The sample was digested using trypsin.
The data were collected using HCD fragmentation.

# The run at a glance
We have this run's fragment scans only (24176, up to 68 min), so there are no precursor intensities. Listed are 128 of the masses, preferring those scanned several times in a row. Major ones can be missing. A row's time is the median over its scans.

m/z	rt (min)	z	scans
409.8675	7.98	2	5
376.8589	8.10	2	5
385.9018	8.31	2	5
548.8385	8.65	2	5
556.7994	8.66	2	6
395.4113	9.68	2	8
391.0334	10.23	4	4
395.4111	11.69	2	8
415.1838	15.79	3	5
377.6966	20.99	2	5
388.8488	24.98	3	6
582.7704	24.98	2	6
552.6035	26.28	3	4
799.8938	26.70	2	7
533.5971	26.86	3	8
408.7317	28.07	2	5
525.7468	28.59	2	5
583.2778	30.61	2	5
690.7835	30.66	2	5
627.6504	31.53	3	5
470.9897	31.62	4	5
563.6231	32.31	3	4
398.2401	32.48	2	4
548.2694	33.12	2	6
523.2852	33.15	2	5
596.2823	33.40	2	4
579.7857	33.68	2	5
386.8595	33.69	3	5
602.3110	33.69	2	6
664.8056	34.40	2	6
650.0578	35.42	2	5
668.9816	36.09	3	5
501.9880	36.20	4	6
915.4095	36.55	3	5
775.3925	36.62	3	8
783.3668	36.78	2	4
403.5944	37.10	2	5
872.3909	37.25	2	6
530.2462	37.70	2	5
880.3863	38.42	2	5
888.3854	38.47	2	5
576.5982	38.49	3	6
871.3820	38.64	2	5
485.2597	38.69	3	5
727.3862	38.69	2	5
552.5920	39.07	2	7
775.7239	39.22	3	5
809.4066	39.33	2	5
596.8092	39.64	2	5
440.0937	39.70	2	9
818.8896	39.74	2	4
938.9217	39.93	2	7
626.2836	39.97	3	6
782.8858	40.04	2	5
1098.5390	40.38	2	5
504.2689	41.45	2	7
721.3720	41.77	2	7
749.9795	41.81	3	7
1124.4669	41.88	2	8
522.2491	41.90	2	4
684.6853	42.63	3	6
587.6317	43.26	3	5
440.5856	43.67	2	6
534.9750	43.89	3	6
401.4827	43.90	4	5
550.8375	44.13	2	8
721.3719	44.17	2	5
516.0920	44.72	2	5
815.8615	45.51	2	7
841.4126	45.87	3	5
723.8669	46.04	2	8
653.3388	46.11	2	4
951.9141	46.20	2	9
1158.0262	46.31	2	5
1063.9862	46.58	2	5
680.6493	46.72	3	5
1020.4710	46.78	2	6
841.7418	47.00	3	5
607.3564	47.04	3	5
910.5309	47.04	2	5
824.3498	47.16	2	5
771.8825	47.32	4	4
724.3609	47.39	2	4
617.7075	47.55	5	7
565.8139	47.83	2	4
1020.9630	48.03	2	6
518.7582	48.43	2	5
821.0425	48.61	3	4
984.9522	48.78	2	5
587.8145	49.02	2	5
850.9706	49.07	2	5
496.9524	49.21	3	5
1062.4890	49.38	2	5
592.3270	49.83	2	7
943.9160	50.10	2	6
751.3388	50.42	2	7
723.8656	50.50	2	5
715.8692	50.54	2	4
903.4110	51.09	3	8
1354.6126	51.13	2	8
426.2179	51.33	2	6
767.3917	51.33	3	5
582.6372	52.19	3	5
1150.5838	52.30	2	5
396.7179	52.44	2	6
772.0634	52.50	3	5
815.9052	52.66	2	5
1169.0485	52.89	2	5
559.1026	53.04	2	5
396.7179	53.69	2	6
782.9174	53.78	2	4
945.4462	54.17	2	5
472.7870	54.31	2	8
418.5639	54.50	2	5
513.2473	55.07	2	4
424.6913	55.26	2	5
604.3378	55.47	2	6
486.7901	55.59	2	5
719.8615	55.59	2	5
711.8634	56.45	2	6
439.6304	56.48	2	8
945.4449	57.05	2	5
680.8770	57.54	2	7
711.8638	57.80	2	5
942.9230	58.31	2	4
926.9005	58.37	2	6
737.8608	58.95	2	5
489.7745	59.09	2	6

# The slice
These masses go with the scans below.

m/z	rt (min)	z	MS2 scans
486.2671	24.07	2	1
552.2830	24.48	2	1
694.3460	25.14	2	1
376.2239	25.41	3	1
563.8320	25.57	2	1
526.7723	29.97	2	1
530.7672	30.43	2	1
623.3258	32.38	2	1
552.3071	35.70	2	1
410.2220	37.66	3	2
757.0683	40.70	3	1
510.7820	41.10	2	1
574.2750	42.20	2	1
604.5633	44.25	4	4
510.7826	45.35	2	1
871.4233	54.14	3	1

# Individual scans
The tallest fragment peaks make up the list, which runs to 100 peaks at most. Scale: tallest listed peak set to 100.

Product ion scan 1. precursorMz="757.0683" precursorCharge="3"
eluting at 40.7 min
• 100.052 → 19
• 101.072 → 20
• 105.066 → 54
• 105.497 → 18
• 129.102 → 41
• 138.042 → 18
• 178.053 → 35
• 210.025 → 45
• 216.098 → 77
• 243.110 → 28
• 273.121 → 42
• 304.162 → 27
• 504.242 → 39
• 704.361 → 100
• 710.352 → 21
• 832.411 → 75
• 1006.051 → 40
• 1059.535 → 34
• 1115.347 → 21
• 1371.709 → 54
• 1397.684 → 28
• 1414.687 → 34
First choice: unassigned

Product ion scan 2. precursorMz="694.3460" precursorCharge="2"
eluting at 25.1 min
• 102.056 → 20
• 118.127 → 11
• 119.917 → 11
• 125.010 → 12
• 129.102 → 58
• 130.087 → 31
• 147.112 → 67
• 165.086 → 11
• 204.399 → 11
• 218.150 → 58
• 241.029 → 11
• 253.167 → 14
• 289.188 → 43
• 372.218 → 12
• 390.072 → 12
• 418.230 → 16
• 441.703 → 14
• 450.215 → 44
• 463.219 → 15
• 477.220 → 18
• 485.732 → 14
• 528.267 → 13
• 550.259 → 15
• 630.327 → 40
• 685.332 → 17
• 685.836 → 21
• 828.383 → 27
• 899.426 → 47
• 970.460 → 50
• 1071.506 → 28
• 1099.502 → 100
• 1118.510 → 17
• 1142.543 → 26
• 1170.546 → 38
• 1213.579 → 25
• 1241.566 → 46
First choice: IREEEGNAAEAAK (confident)
Assigned peaks: 102.056 is immonium E, 129.102 is y1-H2O, 130.087 is y1-NH3, 147.112 is y1, 218.150 is y2, 253.167 is b2-NH3, 289.188 is y3, 418.230 is y4, 441.703 is b8-NH3++, 450.215 is b8++, 477.220 is b9-NH3++, 485.732 is b9++, 550.259 is b10++, 685.332 is prec-H2O++, 685.836 is prec-NH3++, 828.383 is b7, 899.426 is b8, 970.460 is b9, 1071.506 is a10, 1099.502 is b10, 1118.510 is y11, 1142.543 is a11, 1170.546 is b11, 1213.579 is a12, 1241.566 is b12

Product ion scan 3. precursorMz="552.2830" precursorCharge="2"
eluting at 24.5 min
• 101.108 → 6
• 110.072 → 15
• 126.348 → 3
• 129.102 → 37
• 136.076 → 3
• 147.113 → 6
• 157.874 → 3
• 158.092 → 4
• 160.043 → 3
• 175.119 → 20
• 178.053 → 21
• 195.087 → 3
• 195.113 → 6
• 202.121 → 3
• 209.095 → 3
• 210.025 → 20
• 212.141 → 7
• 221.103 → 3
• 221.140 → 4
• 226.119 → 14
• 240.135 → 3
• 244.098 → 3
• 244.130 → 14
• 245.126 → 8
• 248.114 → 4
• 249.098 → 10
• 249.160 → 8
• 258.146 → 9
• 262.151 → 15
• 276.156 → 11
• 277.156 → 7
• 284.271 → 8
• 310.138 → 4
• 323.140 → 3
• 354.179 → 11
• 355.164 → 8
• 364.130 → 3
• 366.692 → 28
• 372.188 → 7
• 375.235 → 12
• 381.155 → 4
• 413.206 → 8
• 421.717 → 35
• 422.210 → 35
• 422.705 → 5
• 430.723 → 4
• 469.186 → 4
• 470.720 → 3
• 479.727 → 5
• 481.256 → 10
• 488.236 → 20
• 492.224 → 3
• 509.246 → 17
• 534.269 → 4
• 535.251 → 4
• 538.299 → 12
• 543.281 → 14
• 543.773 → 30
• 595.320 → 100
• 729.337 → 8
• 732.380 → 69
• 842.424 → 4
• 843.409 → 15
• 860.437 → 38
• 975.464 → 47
First choice: KDQHGYISR (confident)
Assigned peaks: 101.108 is a1, 110.072 is immonium H, 136.076 is immonium Y, 158.092 is y1-NH3, 175.119 is y1, 195.087 is internal-HG, 226.119 is b2-H2O, 244.130 is b2, 245.126 is y2-NH3, 249.160 is internal-YI-CO, 262.151 is y2, 277.156 is internal-YI, 354.179 is b3-H2O, 355.164 is b3-NH3, 366.692 is y6++, 372.188 is b3, 375.235 is y3, 381.155 is internal-DQH, 421.717 is b7++, 422.210 is y7-NH3++, 430.723 is y7++, 479.727 is y8-NH3++, 481.256 is a4, 488.236 is y8++, 492.224 is b4-NH3, 509.246 is b4, 538.299 is y4, 543.281 is prec-H2O++, 543.773 is prec-NH3++, 595.320 is y5, 729.337 is b6, 732.380 is y6, 842.424 is b7, 843.409 is y7-NH3, 860.437 is y7, 975.464 is y8

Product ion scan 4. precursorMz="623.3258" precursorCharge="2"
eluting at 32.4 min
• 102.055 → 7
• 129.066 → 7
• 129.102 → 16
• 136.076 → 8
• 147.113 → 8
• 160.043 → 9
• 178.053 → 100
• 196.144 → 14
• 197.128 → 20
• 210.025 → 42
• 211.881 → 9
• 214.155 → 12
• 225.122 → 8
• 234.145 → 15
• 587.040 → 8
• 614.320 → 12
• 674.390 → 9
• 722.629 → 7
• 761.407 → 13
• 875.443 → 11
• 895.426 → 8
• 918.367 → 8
First choice: QLENSINNVSK (confident)
Assigned peaks: 102.055 is immonium E, 129.102 is y1-H2O, 147.113 is y1, 214.155 is a2, 225.122 is b2-NH3, 234.145 is y2, 614.320 is prec-H2O++, 674.390 is y6, 761.407 is y7, 875.443 is y8, 895.426 is b8-H2O

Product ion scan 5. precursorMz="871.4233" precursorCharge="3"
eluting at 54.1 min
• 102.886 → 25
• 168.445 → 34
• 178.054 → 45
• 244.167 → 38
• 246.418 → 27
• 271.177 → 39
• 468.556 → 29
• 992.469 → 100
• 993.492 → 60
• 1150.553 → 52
First choice: unknown

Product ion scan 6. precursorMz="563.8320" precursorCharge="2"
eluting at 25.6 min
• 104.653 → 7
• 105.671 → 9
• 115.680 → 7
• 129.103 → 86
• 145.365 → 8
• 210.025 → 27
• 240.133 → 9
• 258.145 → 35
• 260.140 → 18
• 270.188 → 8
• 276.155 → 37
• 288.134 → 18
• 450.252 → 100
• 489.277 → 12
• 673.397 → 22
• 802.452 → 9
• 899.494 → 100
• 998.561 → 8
First choice: KVPEAIKGER (confident)
Assigned peaks: 450.252 is y8++, 489.277 is y4, 673.397 is y6, 899.494 is y8, 998.561 is y9

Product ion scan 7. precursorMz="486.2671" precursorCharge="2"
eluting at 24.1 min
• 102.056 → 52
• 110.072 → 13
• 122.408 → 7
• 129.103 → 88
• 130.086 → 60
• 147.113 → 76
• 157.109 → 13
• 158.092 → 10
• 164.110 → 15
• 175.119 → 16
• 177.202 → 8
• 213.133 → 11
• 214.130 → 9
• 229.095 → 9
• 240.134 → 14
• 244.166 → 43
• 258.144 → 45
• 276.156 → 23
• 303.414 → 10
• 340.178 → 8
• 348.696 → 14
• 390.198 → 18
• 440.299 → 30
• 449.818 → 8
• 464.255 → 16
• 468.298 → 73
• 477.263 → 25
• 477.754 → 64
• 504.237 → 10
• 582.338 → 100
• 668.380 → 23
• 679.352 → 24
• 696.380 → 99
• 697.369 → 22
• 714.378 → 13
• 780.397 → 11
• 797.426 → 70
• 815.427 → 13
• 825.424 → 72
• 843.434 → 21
First choice: RTPINNEK (confident)
Assigned peaks: 102.056 is immonium E, 129.103 is y1-H2O, 130.086 is y1-NH3, 147.113 is y1, 229.095 is internal-NN, 258.144 is y2-H2O, 276.156 is y2, 340.178 is b6-NH3++, 348.696 is b6++, 390.198 is y3, 440.299 is a4, 468.298 is b4, 477.263 is prec-H2O++, 477.754 is prec-NH3++, 504.237 is y4, 582.338 is b5, 679.352 is b6-NH3, 696.380 is b6, 714.378 is y6, 797.426 is y7-H2O, 815.427 is y7, 825.424 is b7

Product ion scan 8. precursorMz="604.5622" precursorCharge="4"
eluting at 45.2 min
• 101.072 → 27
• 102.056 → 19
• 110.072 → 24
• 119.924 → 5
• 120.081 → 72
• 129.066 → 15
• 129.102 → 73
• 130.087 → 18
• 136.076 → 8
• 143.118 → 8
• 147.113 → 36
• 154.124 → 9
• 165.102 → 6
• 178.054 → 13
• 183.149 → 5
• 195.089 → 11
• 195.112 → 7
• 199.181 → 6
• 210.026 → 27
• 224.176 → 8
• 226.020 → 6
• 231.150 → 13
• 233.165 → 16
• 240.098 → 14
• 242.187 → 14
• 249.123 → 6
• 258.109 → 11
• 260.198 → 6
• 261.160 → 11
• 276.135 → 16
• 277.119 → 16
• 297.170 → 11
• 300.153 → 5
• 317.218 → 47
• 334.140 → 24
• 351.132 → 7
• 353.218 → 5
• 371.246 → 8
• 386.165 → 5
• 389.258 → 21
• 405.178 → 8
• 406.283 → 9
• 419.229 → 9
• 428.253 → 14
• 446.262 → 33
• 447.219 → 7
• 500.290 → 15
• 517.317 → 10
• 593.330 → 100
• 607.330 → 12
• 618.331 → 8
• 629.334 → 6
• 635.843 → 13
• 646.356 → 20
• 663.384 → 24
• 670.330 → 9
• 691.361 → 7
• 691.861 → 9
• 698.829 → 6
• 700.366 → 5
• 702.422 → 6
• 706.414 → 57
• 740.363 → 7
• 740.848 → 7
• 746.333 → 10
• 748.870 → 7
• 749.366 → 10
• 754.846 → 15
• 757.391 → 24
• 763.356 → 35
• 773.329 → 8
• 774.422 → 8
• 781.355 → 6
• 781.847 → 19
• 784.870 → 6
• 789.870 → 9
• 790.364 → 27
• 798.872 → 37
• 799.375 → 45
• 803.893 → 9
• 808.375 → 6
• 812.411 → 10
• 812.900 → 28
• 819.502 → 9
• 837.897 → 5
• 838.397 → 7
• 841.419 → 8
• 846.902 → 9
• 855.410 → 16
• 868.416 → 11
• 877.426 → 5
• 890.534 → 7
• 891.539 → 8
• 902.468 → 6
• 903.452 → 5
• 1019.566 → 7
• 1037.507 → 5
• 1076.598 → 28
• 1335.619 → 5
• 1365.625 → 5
First choice: KLFQEQQNEGHGEALLFEGIK (confident)
Assigned peaks: 101.072 is immonium Q, 102.056 is immonium E, 110.072 is immonium H, 120.081 is immonium F, 129.102 is y1-H2O, 130.087 is y1-NH3, 147.113 is y1, 195.089 is internal-GH, 224.176 is b2-H2O, 233.165 is internal-LF-CO, 240.098 is internal-QE-H2O, 242.187 is b2, 249.123 is internal-FE-CO, 258.109 is internal-QE, 260.198 is y2, 261.160 is internal-LF, 276.135 is internal-FQ, 277.119 is internal-FE, 297.170 is y5++, 300.153 is internal-EGI, 317.218 is y3, 334.140 is internal-FEG, 371.246 is b3-H2O, 386.165 is internal-QEQ, 389.258 is b3, 405.178 is internal-FQE, 428.253 is y4-H2O, 446.262 is y4, 447.219 is b11+++, 500.290 is b4-NH3, 517.317 is b4, 593.330 is y5, 607.330 is y11++, 629.334 is b5-NH3, 635.843 is y12++, 646.356 is b5, 670.330 is b11++, 691.361 is y13-H2O++, 691.861 is y13-NH3++, 698.829 is b12++, 700.366 is y13++, 706.414 is y6, 748.870 is y14-NH3++, 749.366 is y14-NH3++ 13C, 754.846 is b13-NH3++, 757.391 is y14++, 763.356 is b13++, 774.422 is b6, 789.870 is b14-H2O++, 790.364 is b14-NH3++, 798.872 is b14++, 799.375 is b14++ 13C, 812.411 is y15-H2O++, 812.900 is y15-NH3++, 819.502 is y7, 846.902 is b15-NH3++, 855.410 is b15++, 890.534 is y8, 902.468 is b7, 903.452 is b16-NH3++, 1019.566 is y9, 1076.598 is y10

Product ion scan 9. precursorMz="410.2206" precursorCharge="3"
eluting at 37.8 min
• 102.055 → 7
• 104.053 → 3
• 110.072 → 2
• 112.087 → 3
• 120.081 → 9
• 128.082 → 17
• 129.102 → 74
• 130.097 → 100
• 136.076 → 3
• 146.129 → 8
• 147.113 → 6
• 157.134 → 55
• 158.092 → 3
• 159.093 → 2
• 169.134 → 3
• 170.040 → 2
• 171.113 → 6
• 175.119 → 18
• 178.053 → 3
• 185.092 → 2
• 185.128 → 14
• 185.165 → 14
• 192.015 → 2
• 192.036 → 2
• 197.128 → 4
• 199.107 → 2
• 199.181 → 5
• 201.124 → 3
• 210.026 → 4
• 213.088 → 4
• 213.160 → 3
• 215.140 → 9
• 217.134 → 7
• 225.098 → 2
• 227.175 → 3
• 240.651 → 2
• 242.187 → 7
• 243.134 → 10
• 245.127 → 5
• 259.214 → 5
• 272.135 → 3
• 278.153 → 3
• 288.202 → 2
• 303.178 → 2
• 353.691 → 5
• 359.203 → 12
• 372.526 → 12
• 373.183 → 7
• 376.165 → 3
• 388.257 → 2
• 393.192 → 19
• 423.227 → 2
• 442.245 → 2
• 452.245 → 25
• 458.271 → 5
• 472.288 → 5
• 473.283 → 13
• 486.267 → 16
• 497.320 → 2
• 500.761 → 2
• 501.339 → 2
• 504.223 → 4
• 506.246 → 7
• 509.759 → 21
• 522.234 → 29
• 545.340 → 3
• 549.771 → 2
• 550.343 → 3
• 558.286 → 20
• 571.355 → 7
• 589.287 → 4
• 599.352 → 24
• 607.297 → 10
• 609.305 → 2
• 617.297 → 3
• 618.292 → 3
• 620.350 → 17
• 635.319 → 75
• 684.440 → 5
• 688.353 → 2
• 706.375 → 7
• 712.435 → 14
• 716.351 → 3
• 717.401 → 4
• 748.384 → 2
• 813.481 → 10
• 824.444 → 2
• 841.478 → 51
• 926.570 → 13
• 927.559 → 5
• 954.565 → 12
First choice: unassigned

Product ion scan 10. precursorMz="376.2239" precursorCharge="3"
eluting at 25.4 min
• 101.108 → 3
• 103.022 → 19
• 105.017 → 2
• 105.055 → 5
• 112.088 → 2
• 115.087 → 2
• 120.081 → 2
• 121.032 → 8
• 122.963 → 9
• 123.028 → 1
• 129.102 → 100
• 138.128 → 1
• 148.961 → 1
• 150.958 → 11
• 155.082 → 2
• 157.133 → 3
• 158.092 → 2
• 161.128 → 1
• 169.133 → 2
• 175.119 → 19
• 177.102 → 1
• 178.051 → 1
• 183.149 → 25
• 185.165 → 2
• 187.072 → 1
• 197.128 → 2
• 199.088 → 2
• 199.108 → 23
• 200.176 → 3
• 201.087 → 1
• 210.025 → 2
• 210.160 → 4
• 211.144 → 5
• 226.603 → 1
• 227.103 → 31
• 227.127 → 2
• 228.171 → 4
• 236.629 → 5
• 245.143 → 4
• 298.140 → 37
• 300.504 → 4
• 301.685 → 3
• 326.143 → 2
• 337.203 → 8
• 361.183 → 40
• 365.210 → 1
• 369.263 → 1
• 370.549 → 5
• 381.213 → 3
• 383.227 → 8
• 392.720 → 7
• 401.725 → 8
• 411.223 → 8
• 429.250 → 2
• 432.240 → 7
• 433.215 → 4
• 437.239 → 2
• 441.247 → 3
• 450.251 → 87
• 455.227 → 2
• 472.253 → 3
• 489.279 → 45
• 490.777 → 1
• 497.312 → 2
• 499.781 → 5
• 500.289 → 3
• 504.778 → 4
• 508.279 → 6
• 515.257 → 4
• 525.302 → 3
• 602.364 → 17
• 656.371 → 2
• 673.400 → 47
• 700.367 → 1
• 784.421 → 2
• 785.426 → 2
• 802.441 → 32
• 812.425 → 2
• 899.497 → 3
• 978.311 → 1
The same neutral mass as scan 6, in a different charge state and at about the same time. Shared peaks include scan 6's y4, y6, y8 and y8++.
First choice: KVPEAIKGER (confident)
Assigned peaks: 101.108 is a1, 112.088 is immonium R-NH3, 158.092 is y1-NH3, 169.133 is internal-VP-CO, 175.119 is y1, 187.072 is internal-GE, 197.128 is internal-VP, 199.108 is internal-PE-CO, 200.176 is a2, 201.087 is internal-EA, 210.160 is b2-H2O, 211.144 is b2-NH3, 227.103 is internal-PE, 228.171 is b2, 236.629 is y4-NH3++, 245.143 is y4++, 298.140 is internal-PEA, 300.504 is y8+++, 301.685 is y5++, 337.203 is y6++, 361.183 is y3, 370.549 is prec-NH3+++, 392.720 is y7-H2O++, 401.725 is y7++, 411.223 is internal-PEAI, 437.239 is b4-NH3, 441.247 is y8-H2O++, 450.251 is y8++, 472.253 is y4-NH3, 489.279 is y4, 490.777 is y9-H2O++, 497.312 is a5, 499.781 is y9++, 508.279 is b5-NH3, 525.302 is b5, 602.364 is y5, 656.371 is y6-NH3, 673.400 is y6, 802.441 is y7, 899.497 is y8

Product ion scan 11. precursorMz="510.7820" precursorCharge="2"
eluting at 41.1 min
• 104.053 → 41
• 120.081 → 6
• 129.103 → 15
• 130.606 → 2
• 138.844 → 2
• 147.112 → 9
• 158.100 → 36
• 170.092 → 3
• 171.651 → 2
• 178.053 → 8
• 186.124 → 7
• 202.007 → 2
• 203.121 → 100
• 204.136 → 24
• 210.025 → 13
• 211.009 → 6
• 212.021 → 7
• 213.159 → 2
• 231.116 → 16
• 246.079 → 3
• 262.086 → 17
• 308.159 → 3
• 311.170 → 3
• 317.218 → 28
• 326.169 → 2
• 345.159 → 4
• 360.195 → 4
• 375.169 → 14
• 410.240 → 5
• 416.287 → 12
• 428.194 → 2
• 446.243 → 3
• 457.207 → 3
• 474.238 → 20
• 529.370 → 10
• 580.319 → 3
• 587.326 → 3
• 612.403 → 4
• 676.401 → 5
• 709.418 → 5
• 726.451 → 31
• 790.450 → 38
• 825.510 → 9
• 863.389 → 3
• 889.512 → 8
First choice: MVNM[Oxidation]LVLGK (confident)
Assigned peaks: 104.053 is immonium M, 129.103 is y1-H2O, 147.112 is y1, 186.124 is y2-H2O, 203.121 is a2, 204.136 is y2, 213.159 is internal-LV, 231.116 is b2, 262.086 is internal-NM[Oxidation], 317.218 is y3, 345.159 is b3, 360.195 is internal-M[Oxidation]LV, 375.169 is internal-NM[Oxidation]L, 416.287 is y4, 428.194 is b4-CH4SO, 474.238 is internal-VNM[Oxidation]L, 529.370 is y5, 612.403 is y6-CH4SO, 676.401 is y6, 726.451 is y7-CH4SO, 790.450 is y7, 889.512 is y8

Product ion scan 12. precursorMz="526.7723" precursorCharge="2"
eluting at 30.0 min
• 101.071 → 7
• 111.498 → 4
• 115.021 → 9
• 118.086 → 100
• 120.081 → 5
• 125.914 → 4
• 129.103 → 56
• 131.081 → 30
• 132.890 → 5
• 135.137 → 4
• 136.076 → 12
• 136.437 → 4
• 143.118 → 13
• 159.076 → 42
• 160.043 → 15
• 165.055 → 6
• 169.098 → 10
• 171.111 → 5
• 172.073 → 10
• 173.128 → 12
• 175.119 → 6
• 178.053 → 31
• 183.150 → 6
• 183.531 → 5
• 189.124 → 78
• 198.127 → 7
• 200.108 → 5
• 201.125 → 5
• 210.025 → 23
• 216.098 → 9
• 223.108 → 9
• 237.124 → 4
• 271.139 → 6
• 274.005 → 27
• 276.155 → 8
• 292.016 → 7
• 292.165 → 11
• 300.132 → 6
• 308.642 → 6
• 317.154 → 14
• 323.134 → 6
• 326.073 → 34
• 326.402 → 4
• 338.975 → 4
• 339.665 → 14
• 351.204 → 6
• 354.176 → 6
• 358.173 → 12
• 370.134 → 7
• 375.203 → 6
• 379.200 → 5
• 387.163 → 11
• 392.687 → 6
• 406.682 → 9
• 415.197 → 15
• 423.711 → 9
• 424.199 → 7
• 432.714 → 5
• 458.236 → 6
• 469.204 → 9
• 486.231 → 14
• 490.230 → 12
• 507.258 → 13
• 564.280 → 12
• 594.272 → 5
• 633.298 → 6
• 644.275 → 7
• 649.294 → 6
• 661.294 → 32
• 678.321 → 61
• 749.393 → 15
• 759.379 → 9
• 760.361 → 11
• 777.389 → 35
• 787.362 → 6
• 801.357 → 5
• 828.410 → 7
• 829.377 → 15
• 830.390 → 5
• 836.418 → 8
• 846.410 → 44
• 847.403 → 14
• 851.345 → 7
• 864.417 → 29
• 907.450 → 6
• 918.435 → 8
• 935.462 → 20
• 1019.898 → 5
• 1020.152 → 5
First choice: KYSQGNVSAV (confident)
Assigned peaks: 101.071 is immonium Q, 118.086 is y1, 131.081 is internal-SA-CO, 136.076 is immonium Y, 159.076 is internal-SA, 171.111 is y2-H2O, 172.073 is internal-GN, 189.124 is y2, 216.098 is internal-SQ, 271.139 is internal-GNV, 276.155 is y3, 292.165 is b2, 300.132 is internal-QGN, 339.665 is b6++, 351.204 is a3, 358.173 is internal-GNVS, 379.200 is b3, 387.163 is internal-SQGN, 423.711 is b8-H2O++, 424.199 is b8-NH3++, 432.714 is b8++, 490.230 is b4-NH3, 507.258 is b4, 564.280 is b5, 661.294 is b6-NH3, 678.321 is b6, 749.393 is a7, 759.379 is b7-H2O, 760.361 is b7-NH3, 777.389 is b7, 846.410 is b8-H2O, 847.403 is b8-NH3, 864.417 is b8, 918.435 is b9-NH3, 935.462 is b9

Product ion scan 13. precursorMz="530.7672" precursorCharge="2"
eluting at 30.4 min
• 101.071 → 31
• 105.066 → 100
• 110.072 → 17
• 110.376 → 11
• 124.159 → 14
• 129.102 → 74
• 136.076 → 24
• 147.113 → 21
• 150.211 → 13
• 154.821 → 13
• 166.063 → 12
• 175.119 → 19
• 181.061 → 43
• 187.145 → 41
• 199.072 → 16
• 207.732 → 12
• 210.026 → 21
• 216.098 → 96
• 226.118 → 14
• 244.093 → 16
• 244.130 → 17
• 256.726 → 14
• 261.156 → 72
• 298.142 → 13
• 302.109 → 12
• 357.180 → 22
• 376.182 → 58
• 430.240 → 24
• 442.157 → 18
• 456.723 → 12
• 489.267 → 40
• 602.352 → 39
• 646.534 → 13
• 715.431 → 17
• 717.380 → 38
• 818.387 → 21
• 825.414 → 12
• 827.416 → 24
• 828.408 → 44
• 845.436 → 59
First choice: SQQDIIDNK (confident)
Assigned peaks: 101.071 is immonium Q, 129.102 is y1-H2O, 147.113 is y1, 199.072 is b2-NH3, 216.098 is b2, 244.093 is internal-QD, 244.130 is y2-NH3, 261.156 is y2, 357.180 is internal-QDI, 376.182 is y3, 442.157 is b4-NH3, 489.267 is y4, 602.352 is y5, 717.380 is y6, 828.408 is y7-NH3, 845.436 is y7

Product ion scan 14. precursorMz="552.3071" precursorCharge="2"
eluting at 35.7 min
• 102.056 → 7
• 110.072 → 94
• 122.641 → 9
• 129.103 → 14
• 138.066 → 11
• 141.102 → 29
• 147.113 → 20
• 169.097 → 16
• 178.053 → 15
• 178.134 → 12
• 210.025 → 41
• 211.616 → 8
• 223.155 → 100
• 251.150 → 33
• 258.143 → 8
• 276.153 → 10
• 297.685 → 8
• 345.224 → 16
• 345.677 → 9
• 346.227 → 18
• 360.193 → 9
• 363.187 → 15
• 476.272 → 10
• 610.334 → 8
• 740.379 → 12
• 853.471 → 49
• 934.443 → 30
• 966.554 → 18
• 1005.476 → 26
First choice: HILYTLSEK (confident)
Assigned peaks: 102.056 is immonium E, 110.072 is immonium H, 129.103 is y1-H2O, 147.113 is y1, 223.155 is a2, 251.150 is b2, 258.143 is y2-H2O, 276.153 is y2, 346.227 is b3-H2O, 363.187 is y3, 476.272 is y4, 610.334 is b5-H2O, 740.379 is y6, 853.471 is y7, 966.554 is y8

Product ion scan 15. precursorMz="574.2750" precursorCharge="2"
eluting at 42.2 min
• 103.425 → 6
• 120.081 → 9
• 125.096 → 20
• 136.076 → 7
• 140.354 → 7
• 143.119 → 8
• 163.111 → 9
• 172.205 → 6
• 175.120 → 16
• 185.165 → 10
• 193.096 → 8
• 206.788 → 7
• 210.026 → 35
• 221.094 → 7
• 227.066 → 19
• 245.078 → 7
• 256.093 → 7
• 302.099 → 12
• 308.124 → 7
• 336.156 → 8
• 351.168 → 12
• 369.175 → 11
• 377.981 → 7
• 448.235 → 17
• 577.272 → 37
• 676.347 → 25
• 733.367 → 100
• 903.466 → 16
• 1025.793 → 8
First choice: EDGLGVEC[Carbamidomethyl]LR (confident)
Assigned peaks: 175.120 is y1, 227.066 is b2-H2O, 245.078 is b2, 302.099 is b3, 448.235 is y3, 577.272 is y4, 676.347 is y5, 733.367 is y6, 903.466 is y8

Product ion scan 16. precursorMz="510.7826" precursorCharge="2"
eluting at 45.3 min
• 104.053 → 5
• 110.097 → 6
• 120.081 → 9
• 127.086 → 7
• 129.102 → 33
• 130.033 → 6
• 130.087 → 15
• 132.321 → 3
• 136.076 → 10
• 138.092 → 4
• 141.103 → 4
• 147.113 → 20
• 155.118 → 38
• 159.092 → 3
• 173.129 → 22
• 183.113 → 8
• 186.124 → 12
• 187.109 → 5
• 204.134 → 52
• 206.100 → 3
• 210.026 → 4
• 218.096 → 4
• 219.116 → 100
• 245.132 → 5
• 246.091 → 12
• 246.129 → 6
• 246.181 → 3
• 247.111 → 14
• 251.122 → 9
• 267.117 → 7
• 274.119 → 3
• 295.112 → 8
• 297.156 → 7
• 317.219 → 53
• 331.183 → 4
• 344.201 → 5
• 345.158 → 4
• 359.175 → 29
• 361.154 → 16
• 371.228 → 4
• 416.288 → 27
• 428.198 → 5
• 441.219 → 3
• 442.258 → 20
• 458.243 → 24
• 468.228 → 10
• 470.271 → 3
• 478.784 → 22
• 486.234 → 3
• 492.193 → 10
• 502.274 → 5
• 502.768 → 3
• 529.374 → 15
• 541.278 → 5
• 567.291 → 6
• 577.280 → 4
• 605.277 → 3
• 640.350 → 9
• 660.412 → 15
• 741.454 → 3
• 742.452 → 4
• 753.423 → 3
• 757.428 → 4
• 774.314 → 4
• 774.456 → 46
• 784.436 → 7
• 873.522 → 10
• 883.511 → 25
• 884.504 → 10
The same precursor as scan 11, but 4 min later. A modification may sit on another residue here, which would move the fragments between the two sites. Shared peaks include scan 11's y1, y2, y3, y4 and y5.
First choice: M[Oxidation]VNMLVLGK (confident)
Assigned peaks: 104.053 is immonium M, 129.102 is y1-H2O, 130.087 is y1-NH3, 147.113 is y1, 183.113 is b2-CH4SO, 186.124 is y2-H2O, 187.109 is y2-NH3, 204.134 is y2, 218.096 is internal-NM-CO, 219.116 is a2, 245.132 is internal-ML, 246.091 is internal-NM, 247.111 is b2, 297.156 is b3-CH4SO, 317.219 is y3, 344.201 is internal-MLV, 345.158 is internal-VNM, 359.175 is internal-NML, 361.154 is b3, 416.288 is y4, 428.198 is b4-CH4SO, 458.243 is internal-VNML, 478.784 is prec-CH4SO++, 492.193 is b4, 502.274 is prec-NH3++, 529.374 is y5, 541.278 is b5-CH4SO, 605.277 is b5, 640.350 is b6-CH4SO, 660.412 is y6, 757.428 is y7-NH3, 774.456 is y7, 873.522 is y8

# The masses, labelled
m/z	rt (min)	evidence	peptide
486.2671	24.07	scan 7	RTPINNEK
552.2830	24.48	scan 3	KDQHGYISR
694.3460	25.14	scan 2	IREEEGNAAEAAK
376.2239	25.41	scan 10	KVPEAIKGER
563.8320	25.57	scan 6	KVPEAIKGER
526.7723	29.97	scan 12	KYSQGNVSAV
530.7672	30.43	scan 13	SQQDIIDNK
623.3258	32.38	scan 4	QLENSINNVSK
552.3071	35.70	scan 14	HILYTLSEK
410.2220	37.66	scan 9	unassigned
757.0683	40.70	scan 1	unassigned
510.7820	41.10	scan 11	MVNM[Oxidation]LVLGK
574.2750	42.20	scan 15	EDGLGVEC[Carbamidomethyl]LR
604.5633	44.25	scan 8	KLFQEQQNEGHGEALLFEGIK
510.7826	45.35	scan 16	M[Oxidation]VNMLVLGK
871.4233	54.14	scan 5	unassigned